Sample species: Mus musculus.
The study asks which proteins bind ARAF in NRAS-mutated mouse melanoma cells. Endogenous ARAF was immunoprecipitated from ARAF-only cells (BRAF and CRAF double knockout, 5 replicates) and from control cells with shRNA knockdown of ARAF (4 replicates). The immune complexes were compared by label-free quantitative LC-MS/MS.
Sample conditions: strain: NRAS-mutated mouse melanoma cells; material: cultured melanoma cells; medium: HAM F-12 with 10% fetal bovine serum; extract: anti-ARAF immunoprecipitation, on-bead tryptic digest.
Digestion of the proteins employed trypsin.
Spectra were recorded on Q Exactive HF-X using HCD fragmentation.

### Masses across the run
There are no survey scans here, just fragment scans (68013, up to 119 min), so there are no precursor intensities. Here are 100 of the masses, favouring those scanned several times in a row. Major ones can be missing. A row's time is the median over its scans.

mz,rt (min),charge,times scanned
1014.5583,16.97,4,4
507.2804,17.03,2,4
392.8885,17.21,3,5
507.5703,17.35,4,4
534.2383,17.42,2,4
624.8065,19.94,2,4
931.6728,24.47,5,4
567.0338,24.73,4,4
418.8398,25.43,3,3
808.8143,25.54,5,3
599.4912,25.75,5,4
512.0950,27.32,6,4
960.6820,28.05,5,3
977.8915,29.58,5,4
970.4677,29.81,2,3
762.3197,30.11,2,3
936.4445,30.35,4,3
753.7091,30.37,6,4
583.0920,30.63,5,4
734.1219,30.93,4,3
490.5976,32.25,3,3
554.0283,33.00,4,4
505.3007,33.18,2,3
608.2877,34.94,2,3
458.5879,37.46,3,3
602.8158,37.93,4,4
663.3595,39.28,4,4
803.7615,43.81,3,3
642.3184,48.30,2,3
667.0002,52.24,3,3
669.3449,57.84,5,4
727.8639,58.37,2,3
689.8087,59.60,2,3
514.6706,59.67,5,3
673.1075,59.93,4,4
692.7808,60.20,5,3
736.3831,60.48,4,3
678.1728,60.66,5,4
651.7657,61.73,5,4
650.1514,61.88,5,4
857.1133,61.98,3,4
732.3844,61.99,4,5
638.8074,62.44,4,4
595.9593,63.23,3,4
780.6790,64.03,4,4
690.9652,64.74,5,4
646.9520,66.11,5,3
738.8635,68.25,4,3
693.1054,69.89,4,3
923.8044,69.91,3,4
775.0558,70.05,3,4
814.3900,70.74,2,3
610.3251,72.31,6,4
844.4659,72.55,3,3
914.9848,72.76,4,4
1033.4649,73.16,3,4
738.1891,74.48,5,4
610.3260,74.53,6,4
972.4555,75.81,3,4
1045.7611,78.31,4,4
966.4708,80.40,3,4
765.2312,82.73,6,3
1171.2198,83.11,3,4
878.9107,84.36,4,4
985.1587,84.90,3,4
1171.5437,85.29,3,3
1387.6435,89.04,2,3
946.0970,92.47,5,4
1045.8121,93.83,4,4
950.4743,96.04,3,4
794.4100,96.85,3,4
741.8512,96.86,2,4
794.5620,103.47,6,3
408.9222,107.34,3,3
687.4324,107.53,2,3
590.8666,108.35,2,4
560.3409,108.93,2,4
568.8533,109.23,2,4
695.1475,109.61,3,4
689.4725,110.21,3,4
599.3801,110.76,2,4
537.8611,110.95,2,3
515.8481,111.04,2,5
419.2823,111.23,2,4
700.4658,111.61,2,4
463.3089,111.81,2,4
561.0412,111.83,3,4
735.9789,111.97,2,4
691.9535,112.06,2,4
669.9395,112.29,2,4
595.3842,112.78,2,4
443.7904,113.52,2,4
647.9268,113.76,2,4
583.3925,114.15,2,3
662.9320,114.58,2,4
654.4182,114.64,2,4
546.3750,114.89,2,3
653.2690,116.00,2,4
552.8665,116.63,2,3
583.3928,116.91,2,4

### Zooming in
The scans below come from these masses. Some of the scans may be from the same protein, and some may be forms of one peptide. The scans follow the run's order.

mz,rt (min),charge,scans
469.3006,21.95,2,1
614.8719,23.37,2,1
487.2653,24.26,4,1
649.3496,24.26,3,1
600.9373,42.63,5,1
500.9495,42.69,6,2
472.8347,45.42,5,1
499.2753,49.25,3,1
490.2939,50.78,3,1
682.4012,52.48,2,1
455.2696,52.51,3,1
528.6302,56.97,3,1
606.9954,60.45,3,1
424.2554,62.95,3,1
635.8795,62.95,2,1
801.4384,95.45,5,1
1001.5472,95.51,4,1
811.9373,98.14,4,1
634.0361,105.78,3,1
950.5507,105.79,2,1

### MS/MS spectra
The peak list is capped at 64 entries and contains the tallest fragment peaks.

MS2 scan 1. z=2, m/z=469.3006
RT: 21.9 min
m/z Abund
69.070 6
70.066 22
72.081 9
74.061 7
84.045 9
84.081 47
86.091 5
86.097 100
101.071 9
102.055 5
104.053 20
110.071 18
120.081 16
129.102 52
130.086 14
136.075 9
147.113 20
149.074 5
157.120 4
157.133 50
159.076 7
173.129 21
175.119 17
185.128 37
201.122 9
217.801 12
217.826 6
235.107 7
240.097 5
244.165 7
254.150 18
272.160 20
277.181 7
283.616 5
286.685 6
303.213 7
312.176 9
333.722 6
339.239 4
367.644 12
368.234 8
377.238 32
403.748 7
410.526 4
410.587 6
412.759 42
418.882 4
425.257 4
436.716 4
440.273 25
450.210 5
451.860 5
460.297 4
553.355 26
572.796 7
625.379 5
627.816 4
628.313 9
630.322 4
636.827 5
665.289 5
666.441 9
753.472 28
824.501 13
Plausible peptides:
- IASLLHRK (very high, 99%)
From: Cell division cycle 5-like protein (Cdc5l, Q6A068)
Marked peaks: 147.11 = y1 | 303.21 = y2 | 440.27 = y3 | 553.36 = y4 | 277.18 = y4++ | 666.44 = y5 | 333.72 = y5++ | 753.47 = y6 | 377.24 = y6++ | 824.50 = y7 | 412.76 = y7++ | 185.13 = b2 | 272.16 = b3 | 129.10 = y1-H2O | 130.09 = y1-NH3 | 368.23 = y6-H2O++ | 403.75 = y7-H2O++ | 254.15 = b3-H2O | 157.13 = a2 | 244.17 = a3 | 460.30 = precursor-H2O++ | 159.08 = internal AS | 173.13 = internal SL-CO | 201.12 = internal SL | 84.08 = immonium K-NH3 | 86.10 = immonium L/I | 110.07 = immonium H

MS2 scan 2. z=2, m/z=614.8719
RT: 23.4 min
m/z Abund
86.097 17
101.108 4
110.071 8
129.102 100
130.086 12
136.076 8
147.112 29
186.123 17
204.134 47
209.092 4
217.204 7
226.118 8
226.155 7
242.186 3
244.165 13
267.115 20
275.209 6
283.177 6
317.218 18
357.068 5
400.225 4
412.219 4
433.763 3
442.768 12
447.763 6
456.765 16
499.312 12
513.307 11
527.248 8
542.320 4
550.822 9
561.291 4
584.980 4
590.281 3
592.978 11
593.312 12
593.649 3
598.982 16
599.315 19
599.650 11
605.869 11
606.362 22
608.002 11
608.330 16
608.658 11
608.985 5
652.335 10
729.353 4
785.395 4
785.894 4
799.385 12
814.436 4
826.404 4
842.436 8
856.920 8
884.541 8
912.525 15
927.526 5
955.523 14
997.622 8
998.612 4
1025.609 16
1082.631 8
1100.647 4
Plausible peptides:
- KLREQGSLLGK (very high, 99%)
From: Multifunctional protein CAD (Cad, B2RQC6)
Marked peaks: 147.11 = y1 | 204.13 = y2 | 317.22 = y3 | 1100.65 = y10 | 550.82 = y10++ | 242.19 = b2 | 400.23 = b7++ | 912.53 = b8 | 456.77 = b8++ | 1025.61 = b9 | 513.31 = b9++ | 1082.63 = b10 | 129.10 = y1-H2O | 130.09 = y1-NH3 | 186.12 = y2-H2O | 814.44 = y8-NH3 | 447.76 = b8-H2O++ | 101.11 = a1 | 605.87 = precursor-H2O++ | 606.36 = precursor-NH3++ | 86.10 = immonium L/I

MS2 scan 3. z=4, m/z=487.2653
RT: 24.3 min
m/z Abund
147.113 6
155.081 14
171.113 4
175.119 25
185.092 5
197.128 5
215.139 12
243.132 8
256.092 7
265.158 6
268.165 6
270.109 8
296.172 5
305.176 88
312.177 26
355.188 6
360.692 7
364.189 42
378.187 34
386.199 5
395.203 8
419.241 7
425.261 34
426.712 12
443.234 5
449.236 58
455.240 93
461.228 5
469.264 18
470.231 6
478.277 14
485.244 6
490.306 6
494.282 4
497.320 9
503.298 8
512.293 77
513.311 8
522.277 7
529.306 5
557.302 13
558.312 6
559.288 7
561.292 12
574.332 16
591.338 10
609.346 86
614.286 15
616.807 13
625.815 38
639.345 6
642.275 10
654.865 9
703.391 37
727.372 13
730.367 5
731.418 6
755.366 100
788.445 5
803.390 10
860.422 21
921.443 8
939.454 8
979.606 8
Plausible peptides:
- ASDPGLPAEEPKEKPPRK (high, 90%)
From: Multifunctional protein CAD (Cad, B2RQC6)
Marked peaks: 147.11 = y1 | 497.32 = y4 | 979.61 = y8 | 490.31 = y8++ | 654.87 = y11++ | 703.39 = y12++ | 469.26 = y12+++ | 788.45 = y14++ | 558.31 = y15+++ | 256.09 = b3-H2O

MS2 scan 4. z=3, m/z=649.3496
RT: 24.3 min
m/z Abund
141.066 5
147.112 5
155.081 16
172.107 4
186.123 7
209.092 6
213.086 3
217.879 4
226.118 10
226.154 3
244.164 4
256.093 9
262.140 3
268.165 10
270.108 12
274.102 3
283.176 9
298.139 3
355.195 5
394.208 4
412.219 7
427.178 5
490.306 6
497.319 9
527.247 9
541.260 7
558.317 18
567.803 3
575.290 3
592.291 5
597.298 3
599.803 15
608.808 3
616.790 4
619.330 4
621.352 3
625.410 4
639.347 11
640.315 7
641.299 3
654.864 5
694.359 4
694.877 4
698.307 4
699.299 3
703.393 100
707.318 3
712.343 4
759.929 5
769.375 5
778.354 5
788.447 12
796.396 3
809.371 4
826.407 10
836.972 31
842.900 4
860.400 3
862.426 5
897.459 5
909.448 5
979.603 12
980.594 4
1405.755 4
Same neutral mass as scan 3, in a different charge state and at about the same time. Shared peaks include that scan's y1, y4, y8, y8++, y11++, y12++, y14++ and y15+++.
Plausible peptides:
- ASDPGLPAEEPKEKPPRK (very high, 98%)
From: Multifunctional protein CAD (Cad, B2RQC6)
Marked peaks: 147.11 = y1 | 497.32 = y4 | 625.41 = y5 | 979.60 = y8 | 490.31 = y8++ | 654.86 = y11++ | 703.39 = y12++ | 759.93 = y13++ | 788.45 = y14++ | 836.97 = y15++ | 558.32 = y15+++ | 274.10 = b3 | 541.26 = b6 | 694.88 = y12-NH3++ | 141.07 = b2-H2O | 256.09 = b3-H2O | 155.08 = internal PG | 213.09 = internal DP | 226.15 = internal PK | 268.17 = internal PGL | 270.11 = internal DPG | 298.14 = internal PAE | 355.20 = internal EPK | 427.18 = internal PAEE

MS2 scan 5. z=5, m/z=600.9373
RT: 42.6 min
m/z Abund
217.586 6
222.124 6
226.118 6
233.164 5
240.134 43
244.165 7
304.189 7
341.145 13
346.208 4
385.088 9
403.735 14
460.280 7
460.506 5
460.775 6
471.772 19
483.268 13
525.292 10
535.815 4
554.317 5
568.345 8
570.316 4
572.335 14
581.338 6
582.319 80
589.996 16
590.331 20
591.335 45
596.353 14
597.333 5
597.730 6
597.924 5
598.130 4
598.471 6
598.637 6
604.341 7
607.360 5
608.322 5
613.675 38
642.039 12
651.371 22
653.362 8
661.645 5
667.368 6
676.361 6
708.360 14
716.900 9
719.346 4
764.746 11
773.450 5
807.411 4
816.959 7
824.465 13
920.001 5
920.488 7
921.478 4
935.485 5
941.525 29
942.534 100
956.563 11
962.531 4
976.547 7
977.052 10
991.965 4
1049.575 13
Plausible peptides:
- RIVTHAQLLEQHRGQALPQDLLHQAK (high, 90%)
From: Multifunctional protein CAD (Cad, B2RQC6)
Marked peaks: 346.21 = y3 | 483.27 = y4 | 596.35 = y5 | 824.47 = y7 | 1049.58 = y9 | 525.29 = y9++ | 920.49 = y16++ | 607.36 = b5 | 304.19 = b5++ | 403.74 = b7++ | 460.28 = b8++ | 581.34 = b10++ | 590.00 = b15+++ | 920.00 = b16++ | 613.68 = b16+++ | 976.55 = b17++ | 651.37 = b17+++ | 764.75 = b20+++ | 935.49 = y8-NH3 | 590.33 = b5-NH3 | 572.34 = b10-H2O++ | 597.33 = precursor-H2O^5 | 341.15 = internal PQD | 977.05 = b17++ isotope

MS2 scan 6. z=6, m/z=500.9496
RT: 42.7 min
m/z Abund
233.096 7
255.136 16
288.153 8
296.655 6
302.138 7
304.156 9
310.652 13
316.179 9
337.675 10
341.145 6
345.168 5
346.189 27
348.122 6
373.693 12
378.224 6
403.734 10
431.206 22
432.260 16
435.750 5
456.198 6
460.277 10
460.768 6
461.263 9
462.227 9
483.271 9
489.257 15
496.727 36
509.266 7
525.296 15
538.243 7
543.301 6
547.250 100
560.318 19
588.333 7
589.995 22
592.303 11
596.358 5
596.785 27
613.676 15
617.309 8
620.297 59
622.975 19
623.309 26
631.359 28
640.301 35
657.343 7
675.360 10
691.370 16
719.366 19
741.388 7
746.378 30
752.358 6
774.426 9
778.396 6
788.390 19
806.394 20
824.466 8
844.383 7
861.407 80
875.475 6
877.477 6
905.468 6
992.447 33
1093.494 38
Same neutral mass as scan 5, at another charge and at about the same time. The peaks in common include scan 5's b7++, b8++, b15+++, b16+++, y4, y5, y7 and y9++.
Plausible peptides:
- RIVTHAQLLEQHRGQALPQDLLHQAK (high, 90%)
From: Multifunctional protein CAD (Cad, B2RQC6)
Marked peaks: 483.27 = y4 | 596.36 = y5 | 824.47 = y7 | 525.30 = y9++ | 403.73 = b7++ | 460.28 = b8++ | 590.00 = b15+++ | 613.68 = b16+++ | 875.48 = b15-H2O++
Likely also present: MGRFQVSVTMDDAQKER, charge 4, m/z 500.24; its peaks: 432.26 = y3 | 560.32 = y4 | 620.30 = b5 | 631.36 = y5 | 719.37 = b6 | 746.38 = y6 | 861.41 = y7 | 905.47 = b8 | 992.45 = y8 | 1093.49 = y9

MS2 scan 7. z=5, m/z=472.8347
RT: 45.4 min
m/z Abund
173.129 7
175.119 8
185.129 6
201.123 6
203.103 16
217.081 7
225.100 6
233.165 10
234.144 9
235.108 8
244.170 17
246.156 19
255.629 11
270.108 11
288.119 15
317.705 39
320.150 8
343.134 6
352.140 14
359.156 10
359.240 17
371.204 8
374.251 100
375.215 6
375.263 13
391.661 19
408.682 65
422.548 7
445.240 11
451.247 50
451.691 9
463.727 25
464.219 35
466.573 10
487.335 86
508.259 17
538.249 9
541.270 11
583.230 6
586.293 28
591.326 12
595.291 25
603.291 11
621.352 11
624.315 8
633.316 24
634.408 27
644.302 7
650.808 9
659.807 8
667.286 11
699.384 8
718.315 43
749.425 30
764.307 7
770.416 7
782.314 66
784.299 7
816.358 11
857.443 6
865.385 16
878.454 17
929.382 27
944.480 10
Plausible peptides: no confident match

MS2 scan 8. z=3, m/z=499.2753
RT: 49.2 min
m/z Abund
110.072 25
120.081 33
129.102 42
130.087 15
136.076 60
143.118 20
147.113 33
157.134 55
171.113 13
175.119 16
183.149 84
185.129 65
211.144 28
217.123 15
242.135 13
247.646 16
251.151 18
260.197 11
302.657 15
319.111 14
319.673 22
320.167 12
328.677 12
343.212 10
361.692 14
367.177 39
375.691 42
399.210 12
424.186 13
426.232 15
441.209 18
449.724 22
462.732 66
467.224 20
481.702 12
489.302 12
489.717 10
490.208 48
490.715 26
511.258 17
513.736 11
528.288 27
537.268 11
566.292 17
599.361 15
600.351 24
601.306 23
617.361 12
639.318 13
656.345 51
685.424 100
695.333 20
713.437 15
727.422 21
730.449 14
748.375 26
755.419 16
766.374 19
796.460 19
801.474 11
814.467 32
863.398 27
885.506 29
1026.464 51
Plausible peptides:
- HLSEVEALQTLQK (high, 95%)
From: Serine/threonine-protein kinase WNK4 (Wnk4, Q80UE6)
Marked peaks: 147.11 = y1 | 489.30 = y4 | 617.36 = y5 | 730.45 = y6 | 801.47 = y7 | 251.15 = b2 | 467.22 = b4 | 566.29 = b5 | 695.33 = b6 | 766.37 = b7 | 129.10 = y1-H2O | 130.09 = y1-NH3 | 110.07 = immonium H
Likely also present: QGRSVQVPIYDFTTHSR, charge 4, m/z 498.51; its peaks: 175.12 = y1 | 399.21 = y3 | 528.29 = b5 | 601.31 = y5 | 656.35 = b6 | 748.38 = y6 | 755.42 = b7 | 863.40 = y7 | 1026.46 = y8

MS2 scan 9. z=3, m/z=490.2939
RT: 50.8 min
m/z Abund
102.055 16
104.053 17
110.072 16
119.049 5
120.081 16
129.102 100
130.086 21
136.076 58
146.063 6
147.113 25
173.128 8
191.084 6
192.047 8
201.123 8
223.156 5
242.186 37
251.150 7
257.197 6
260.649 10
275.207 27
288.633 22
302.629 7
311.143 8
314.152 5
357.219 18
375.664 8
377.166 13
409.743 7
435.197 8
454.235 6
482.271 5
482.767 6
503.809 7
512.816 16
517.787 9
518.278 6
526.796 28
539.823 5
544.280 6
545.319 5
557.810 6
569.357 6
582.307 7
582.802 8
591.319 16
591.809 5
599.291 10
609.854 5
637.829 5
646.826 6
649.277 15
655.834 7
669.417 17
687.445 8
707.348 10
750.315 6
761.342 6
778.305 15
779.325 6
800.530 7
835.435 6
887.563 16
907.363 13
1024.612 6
Plausible peptides:
- MSLIHSIATRVIK (very high, 99%)
From: Mediator of RNA polymerase II transcription subunit 23 (Med23, Q80YQ2)
Marked peaks: 147.11 = y1 | 687.45 = y6 | 800.53 = y7 | 887.56 = y8 | 1024.61 = y9 | 512.82 = y9++ | 569.36 = y10++ | 669.42 = y12++ | 582.31 = b5 | 129.10 = y1-H2O | 130.09 = y1-NH3 | 242.19 = y2-H2O | 503.81 = y9-H2O++ | 314.15 = b3-H2O | 835.44 = b8-H2O | 191.08 = a2 | 104.05 = immonium M | 110.07 = immonium H

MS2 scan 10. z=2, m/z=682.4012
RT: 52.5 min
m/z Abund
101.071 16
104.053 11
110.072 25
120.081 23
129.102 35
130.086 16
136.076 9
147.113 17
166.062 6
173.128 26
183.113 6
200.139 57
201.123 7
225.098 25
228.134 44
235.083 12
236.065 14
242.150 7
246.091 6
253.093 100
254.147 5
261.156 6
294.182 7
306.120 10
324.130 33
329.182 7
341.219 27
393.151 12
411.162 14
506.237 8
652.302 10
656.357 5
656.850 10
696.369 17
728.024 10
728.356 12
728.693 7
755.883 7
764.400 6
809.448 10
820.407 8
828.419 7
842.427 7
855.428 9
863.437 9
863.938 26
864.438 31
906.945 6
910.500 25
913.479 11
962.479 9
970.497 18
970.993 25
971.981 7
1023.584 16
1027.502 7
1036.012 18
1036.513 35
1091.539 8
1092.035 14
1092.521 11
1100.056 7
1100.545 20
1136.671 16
Plausible peptides:
- NILLTIGSYKNK (very high, 99%)
From: Multifunctional protein CAD (Cad, B2RQC6)
Marked peaks: 147.11 = y1 | 261.16 = y2 | 696.37 = y6 | 809.45 = y7 | 910.50 = y8 | 1023.58 = y9 | 1136.67 = y10 | 228.13 = b2 | 341.22 = b3 | 129.10 = y1-H2O | 130.09 = y1-NH3 | 200.14 = a2 | 136.08 = immonium Y

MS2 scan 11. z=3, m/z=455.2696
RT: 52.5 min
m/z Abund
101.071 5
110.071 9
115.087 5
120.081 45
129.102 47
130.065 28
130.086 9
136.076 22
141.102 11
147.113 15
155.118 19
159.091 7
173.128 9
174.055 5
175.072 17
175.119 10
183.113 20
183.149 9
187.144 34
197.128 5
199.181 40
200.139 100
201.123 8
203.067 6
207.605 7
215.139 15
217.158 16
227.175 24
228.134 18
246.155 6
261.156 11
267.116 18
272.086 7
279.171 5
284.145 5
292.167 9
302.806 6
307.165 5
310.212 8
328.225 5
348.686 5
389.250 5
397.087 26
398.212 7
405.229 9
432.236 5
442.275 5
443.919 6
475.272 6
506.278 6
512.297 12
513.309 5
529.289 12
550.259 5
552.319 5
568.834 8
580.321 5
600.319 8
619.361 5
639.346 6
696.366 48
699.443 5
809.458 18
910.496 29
Same neutral mass as scan 10, in a different charge state and at about the same time. Recurring here: that scan's b2, y1, y2, y6, y7 and y8.
Plausible peptides:
- NILLTIGSYKNK (very high, 99%)
From: Multifunctional protein CAD (Cad, B2RQC6)
Marked peaks: 147.11 = y1 | 261.16 = y2 | 389.25 = y3 | 552.32 = y4 | 639.35 = y5 | 696.37 = y6 | 348.69 = y6++ | 809.46 = y7 | 405.23 = y7++ | 910.50 = y8 | 512.30 = y9++ | 568.83 = y10++ | 228.13 = b2 | 129.10 = y1-H2O | 130.09 = y1-NH3 | 200.14 = a2 | 310.21 = internal LLT-H2O | 328.23 = internal LLT | 136.08 = immonium Y

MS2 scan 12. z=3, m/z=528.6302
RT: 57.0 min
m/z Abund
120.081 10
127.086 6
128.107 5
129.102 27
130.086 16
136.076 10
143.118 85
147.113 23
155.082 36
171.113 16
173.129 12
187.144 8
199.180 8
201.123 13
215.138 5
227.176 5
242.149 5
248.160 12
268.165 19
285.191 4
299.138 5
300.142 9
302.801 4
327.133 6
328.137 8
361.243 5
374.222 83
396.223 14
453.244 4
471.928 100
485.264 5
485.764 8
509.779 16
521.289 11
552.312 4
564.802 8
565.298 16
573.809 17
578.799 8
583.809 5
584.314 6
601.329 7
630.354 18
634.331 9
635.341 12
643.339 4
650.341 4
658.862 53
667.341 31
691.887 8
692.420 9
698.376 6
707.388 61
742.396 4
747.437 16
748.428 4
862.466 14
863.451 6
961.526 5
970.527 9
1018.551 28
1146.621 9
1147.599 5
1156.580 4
Plausible peptides:
- GIPGLQGVDTRELTK (very high, 99%)
From: Multifunctional protein CAD (Cad, B2RQC6)
Marked peaks: 147.11 = y1 | 248.16 = y2 | 361.24 = y3 | 747.44 = y6 | 374.22 = y6++ | 862.47 = y7 | 961.53 = y8 | 1018.55 = y9 | 509.78 = y9++ | 1146.62 = y10 | 573.81 = y10++ | 630.35 = y11++ | 658.86 = y12++ | 707.39 = y13++ | 471.93 = y13+++ | 171.11 = b2 | 268.17 = b3 | 129.10 = y1-H2O | 130.09 = y1-NH3 | 564.80 = y10-H2O++ | 565.30 = y10-NH3++ | 650.34 = y12-NH3++ | 698.38 = y13-H2O++ | 143.12 = a2 | 127.09 = internal PG-CO | 155.08 = internal PG | 187.14 = internal LT-CO | 215.14 = internal LT | 242.15 = internal LQ | 396.22 = internal PGLQ | 453.24 = internal PGLQG | 552.31 = internal PGLQGV

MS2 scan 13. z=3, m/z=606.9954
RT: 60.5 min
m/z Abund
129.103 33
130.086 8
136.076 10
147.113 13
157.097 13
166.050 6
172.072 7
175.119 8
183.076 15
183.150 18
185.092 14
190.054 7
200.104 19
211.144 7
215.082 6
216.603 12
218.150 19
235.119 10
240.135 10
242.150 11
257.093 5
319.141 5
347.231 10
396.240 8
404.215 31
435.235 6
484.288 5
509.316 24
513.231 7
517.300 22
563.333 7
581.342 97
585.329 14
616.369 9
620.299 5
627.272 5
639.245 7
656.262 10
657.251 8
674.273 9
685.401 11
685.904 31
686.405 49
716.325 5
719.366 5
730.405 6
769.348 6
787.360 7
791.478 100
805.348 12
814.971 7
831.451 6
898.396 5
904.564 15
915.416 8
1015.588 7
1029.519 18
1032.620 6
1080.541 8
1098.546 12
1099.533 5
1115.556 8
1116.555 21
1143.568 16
Plausible peptides:
- AQNGDSTLQIPIPHSLK (very high, 99%)
From: Mediator of RNA polymerase II transcription subunit 23 (Med23, Q80YQ2)
Marked peaks: 147.11 = y1 | 347.23 = y3 | 484.29 = y4 | 581.34 = y5 | 791.48 = y7 | 396.24 = y7++ | 904.56 = y8 | 1032.62 = y9 | 200.10 = b2 | 674.27 = b7 | 787.36 = b8 | 915.42 = b9 | 129.10 = y1-H2O | 130.09 = y1-NH3 | 563.33 = y5-H2O | 1015.59 = y9-NH3 | 183.08 = b2-NH3 | 656.26 = b7-H2O | 657.25 = b7-NH3 | 769.35 = b8-H2O | 898.40 = b9-NH3 | 435.24 = internal IPHS

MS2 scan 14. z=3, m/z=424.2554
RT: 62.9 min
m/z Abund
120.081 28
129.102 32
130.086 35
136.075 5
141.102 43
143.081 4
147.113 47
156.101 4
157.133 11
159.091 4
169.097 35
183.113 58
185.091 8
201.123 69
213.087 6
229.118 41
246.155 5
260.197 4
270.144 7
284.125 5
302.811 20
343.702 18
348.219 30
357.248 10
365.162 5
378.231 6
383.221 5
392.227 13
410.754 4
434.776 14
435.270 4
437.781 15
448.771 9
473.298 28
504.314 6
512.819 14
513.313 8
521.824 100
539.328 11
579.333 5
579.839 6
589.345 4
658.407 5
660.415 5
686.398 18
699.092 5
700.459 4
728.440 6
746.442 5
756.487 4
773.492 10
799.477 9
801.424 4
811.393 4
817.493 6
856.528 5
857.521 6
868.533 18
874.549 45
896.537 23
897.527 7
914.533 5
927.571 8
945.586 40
Plausible peptides:
- LDPATLRFPLK (very high, 99%)
From: Mediator of RNA polymerase II transcription subunit 23 (Med23, Q80YQ2)
Marked peaks: 147.11 = y1 | 260.20 = y2 | 357.25 = y3 | 504.31 = y4 | 660.42 = y5 | 773.49 = y6 | 874.55 = y7 | 437.78 = y7++ | 945.59 = y8 | 473.30 = y8++ | 521.82 = y9++ | 348.22 = y9+++ | 579.33 = y10++ | 229.12 = b2 | 129.10 = y1-H2O | 130.09 = y1-NH3 | 856.53 = y7-H2O | 857.52 = y7-NH3 | 927.57 = y8-H2O | 512.82 = y9-H2O++ | 513.31 = y9-NH3++ | 201.12 = a2 | 141.10 = internal PA-CO | 169.10 = internal PA | 185.09 = internal DP-CO | 213.09 = internal DP | 270.14 = internal PAT | 284.13 = internal DPA | 539.33 = internal PATLR | 686.40 = internal PATLRF | 120.08 = immonium F | 579.84 = y10++ isotope

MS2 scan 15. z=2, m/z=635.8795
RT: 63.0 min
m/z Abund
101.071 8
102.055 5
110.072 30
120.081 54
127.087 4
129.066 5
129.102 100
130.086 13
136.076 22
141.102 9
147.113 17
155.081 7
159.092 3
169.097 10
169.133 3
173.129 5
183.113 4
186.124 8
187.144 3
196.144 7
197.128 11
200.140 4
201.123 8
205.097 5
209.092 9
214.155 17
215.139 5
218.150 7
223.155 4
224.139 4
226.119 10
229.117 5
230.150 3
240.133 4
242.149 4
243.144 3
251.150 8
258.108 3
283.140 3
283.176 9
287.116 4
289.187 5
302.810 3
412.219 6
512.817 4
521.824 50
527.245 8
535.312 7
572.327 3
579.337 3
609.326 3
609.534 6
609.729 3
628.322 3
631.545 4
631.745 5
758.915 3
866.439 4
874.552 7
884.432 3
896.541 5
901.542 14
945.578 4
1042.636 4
The same neutral mass as scan 14, at another charge and at about the same time. The peaks in common include that scan's b2, y1, y7, y8, y9++ and y10++.
Plausible peptides:
- LDPATLRFPLK (very high, 98%)
From: Mediator of RNA polymerase II transcription subunit 23 (Med23, Q80YQ2)
Marked peaks: 147.11 = y1 | 874.55 = y7 | 945.58 = y8 | 1042.64 = y9 | 521.82 = y9++ | 579.34 = y10++ | 229.12 = b2 | 129.10 = y1-H2O | 130.09 = y1-NH3 | 512.82 = y9-H2O++ | 201.12 = a2 | 120.08 = immonium F

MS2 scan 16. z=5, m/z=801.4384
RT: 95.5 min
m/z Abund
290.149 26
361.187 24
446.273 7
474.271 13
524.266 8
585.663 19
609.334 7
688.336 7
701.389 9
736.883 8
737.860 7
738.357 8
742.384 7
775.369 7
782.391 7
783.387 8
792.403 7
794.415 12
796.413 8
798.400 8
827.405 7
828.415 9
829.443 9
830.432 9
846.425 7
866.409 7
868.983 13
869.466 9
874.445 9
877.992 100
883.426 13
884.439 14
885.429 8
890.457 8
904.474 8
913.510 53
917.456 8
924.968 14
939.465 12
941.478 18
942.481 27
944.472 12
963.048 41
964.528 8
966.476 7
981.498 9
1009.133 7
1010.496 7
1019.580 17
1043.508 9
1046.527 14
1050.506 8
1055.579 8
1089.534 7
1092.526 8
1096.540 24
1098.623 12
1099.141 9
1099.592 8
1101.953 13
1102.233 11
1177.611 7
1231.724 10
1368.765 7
Plausible peptides:
- AAFALGGLGSGFASTKEELSALVAPAFAHTSQVLIDKSLK (high, 90%)
From: Multifunctional protein CAD (Cad, B2RQC6)
Marked peaks: 1231.72 = y11 | 1368.77 = y12 | 877.99 = y16++ | 585.66 = y16+++ | 913.51 = y17++ | 609.33 = y17+++ | 963.05 = y18++ | 1019.58 = y19++ | 1098.62 = y21++ | 290.15 = b3 | 361.19 = b4 | 474.27 = b5 | 701.39 = b8 | 783.39 = b17++ | 904.47 = b19++ | 868.98 = y16-H2O++ | 869.47 = y16-NH3++ | 939.47 = b20-NH3++ | 446.27 = a5

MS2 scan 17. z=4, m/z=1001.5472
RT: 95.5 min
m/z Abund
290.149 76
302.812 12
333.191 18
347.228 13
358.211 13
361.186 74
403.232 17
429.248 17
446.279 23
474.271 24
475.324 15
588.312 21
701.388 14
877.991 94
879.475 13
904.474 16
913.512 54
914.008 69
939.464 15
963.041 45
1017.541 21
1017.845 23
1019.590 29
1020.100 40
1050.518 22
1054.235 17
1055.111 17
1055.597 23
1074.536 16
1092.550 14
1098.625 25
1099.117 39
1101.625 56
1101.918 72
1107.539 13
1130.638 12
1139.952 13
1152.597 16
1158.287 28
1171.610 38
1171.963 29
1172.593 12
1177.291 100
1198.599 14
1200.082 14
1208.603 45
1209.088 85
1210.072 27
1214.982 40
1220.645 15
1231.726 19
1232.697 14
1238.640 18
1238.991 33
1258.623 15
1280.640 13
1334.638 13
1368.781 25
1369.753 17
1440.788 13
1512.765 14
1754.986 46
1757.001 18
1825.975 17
Same neutral mass as scan 16, in a different charge state and at about the same time. Shared peaks include that scan's b19++, y11, y12, y16++, y17++, y18++, y19++ and y21++.
Plausible peptides:
- AAFALGGLGSGFASTKEELSALVAPAFAHTSQVLIDKSLK (high, 90%)
From: Multifunctional protein CAD (Cad, B2RQC6)
Marked peaks: 347.23 = y3 | 475.32 = y4 | 1231.73 = y11 | 1368.78 = y12 | 1754.99 = y16 | 877.99 = y16++ | 913.51 = y17++ | 963.04 = y18++ | 1019.59 = y19++ | 1055.11 = y20++ | 1098.63 = y21++ | 1158.29 = y34+++ | 1177.29 = y35+++ | 1214.98 = y36+++ | 290.15 = b3 | 361.19 = b4 | 474.27 = b5 | 588.31 = b7 | 701.39 = b8 | 904.47 = b19++ | 939.46 = b20-NH3++ | 333.19 = a4 | 446.28 = a5 | 403.23 = internal AFAL | 914.01 = y17++ isotope | 1020.10 = y19++ isotope | 1099.12 = y21++ isotope

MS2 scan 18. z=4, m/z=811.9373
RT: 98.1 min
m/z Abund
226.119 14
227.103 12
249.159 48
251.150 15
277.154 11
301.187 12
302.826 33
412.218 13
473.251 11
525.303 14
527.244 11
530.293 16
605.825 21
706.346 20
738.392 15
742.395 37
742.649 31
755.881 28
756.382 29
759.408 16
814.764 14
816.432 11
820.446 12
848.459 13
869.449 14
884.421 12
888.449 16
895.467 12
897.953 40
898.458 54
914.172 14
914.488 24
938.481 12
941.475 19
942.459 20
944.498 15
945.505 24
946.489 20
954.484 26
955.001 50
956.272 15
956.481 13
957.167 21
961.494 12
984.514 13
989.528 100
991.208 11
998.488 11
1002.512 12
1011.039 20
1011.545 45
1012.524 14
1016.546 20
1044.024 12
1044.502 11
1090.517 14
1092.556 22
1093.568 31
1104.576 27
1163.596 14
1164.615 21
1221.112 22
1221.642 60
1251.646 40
Plausible peptides:
- LYPEGKLPHWLLGNLVSDFVDTFRPTAR isolated at M+3 (high, 90%)
From: Mediator of RNA polymerase II transcription subunit 23 (Med23, Q80YQ2)
Marked peaks: 848.46 = y7 | 706.35 = y12++ | 755.88 = y13++ | 869.45 = y15++ | 897.95 = y16++ | 954.48 = y17++ | 1011.04 = y18++ | 1221.11 = y21++ | 277.15 = b2 | 1221.64 = b10 | 945.51 = y8-H2O | 946.49 = y8-NH3 | 473.25 = y8-H2O++ | 1002.51 = y18-NH3++ | 1163.60 = y20-H2O++ | 249.16 = a2 | 412.22 = internal PEGK | 525.30 = internal PEGKL | 756.38 = y13++ isotope | 898.46 = y16++ isotope | 1011.55 = y18++ isotope

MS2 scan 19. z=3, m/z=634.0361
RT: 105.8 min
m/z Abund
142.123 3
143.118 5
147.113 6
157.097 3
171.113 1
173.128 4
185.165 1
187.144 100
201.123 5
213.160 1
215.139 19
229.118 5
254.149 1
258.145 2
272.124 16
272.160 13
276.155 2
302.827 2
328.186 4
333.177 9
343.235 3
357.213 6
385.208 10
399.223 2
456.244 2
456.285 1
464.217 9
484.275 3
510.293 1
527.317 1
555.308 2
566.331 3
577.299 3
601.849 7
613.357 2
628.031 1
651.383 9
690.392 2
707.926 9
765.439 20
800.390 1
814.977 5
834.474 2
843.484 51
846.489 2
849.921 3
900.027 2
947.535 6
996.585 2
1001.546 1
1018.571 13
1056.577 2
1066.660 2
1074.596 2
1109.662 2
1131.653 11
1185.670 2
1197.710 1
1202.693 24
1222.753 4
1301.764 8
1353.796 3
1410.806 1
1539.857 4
Plausible peptides:
- TLGVDLVALATRIIMGEK (very high, 99%)
From: Multifunctional protein CAD (Cad, B2RQC6)
Marked peaks: 147.11 = y1 | 276.16 = y2 | 333.18 = y3 | 464.22 = y4 | 577.30 = y5 | 690.39 = y6 | 846.49 = y7 | 947.54 = y8 | 1018.57 = y9 | 1131.65 = y10 | 566.33 = y10++ | 1202.69 = y11 | 601.85 = y11++ | 1301.76 = y12 | 651.38 = y12++ | 707.93 = y13++ | 765.44 = y14++ | 814.98 = y15++ | 843.48 = y16++ | 900.03 = y17++ | 215.14 = b2 | 272.16 = b3 | 258.15 = y2-H2O | 1001.55 = y9-NH3 | 1185.67 = y11-NH3 | 834.47 = y16-H2O++ | 254.15 = b3-H2O | 187.14 = a2 | 628.03 = precursor-H2O+++ | 143.12 = internal LG-CO | 157.10 = internal GV | 171.11 = internal LG | 185.17 = internal LV-CO | 201.12 = internal DL-CO | 213.16 = internal LV | 229.12 = internal DL | 272.12 = internal GVD | 328.19 = internal VDL | 357.21 = internal ALAT | 385.21 = internal LGVD | 399.22 = internal DLVA

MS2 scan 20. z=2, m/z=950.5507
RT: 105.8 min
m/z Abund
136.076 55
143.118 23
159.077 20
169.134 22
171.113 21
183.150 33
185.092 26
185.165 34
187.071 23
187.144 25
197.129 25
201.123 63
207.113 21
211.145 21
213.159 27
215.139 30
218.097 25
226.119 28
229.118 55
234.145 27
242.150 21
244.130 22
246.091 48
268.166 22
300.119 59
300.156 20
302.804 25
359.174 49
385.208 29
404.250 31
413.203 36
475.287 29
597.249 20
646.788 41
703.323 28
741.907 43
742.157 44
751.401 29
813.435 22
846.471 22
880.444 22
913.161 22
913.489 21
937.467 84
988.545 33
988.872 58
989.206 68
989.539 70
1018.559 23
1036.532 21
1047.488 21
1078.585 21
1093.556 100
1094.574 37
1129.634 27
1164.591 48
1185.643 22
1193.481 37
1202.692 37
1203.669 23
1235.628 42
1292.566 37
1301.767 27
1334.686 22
Same neutral mass as scan 19, at another charge and at about the same time. Shared peaks include scan 19's b2, y7, y9, y11 and y12.
Plausible peptides:
- TLGVDLVALATRIIMGEK (high, 90%)
From: Multifunctional protein CAD (Cad, B2RQC6)
Marked peaks: 846.47 = y7 | 1018.56 = y9 | 1202.69 = y11 | 1301.77 = y12 | 215.14 = b2 | 1185.64 = y11-NH3 | 197.13 = b2-H2O | 187.14 = a2

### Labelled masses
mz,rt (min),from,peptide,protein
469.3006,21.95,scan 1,IASLLHRK,Cdc5l
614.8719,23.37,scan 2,KLREQGSLLGK,Cad
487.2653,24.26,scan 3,ASDPGLPAEEPKEKPPRK,Cad
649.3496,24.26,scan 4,ASDPGLPAEEPKEKPPRK,Cad
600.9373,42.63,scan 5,RIVTHAQLLEQHRGQALPQDLLHQAK,Cad
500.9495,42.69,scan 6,RIVTHAQLLEQHRGQALPQDLLHQAK,Cad
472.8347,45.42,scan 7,not assigned,-
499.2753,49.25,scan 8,HLSEVEALQTLQK,Wnk4
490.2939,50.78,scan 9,MSLIHSIATRVIK,Med23
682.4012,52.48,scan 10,NILLTIGSYKNK,Cad
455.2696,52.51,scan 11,NILLTIGSYKNK,Cad
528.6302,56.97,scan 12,GIPGLQGVDTRELTK,Cad
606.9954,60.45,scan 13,AQNGDSTLQIPIPHSLK,Med23
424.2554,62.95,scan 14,LDPATLRFPLK,Med23
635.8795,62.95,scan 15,LDPATLRFPLK,Med23
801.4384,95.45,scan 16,AAFALGGLGSGFASTKEELSALVAPAFAHTSQVLIDKSLK,Cad
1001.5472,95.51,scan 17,AAFALGGLGSGFASTKEELSALVAPAFAHTSQVLIDKSLK,Cad
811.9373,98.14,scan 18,LYPEGKLPHWLLGNLVSDFVDTFRPTAR isolated at M+3,Med23
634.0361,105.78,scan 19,TLGVDLVALATRIIMGEK,Cad
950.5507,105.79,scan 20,TLGVDLVALATRIIMGEK,Cad

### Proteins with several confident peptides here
- Scans 2, 3, 4, 5, 6, 10, 11, 12, 16, 17, 19 and 20: 7 peptides of Multifunctional protein CAD (Cad, B2RQC6). These scans cover residues 112-137, 556-595, 842-867, 1229-1246, 1314-1325 and 1858-1875 of its 2225 residues.
- Scans 9, 13, 14, 15 and 18: 4 peptides of Mediator of RNA polymerase II transcription subunit 23 (Med23, Q80YQ2). These scans cover residues 190-217, 243-253, 436-452 and 537-549 of its 1367 residues.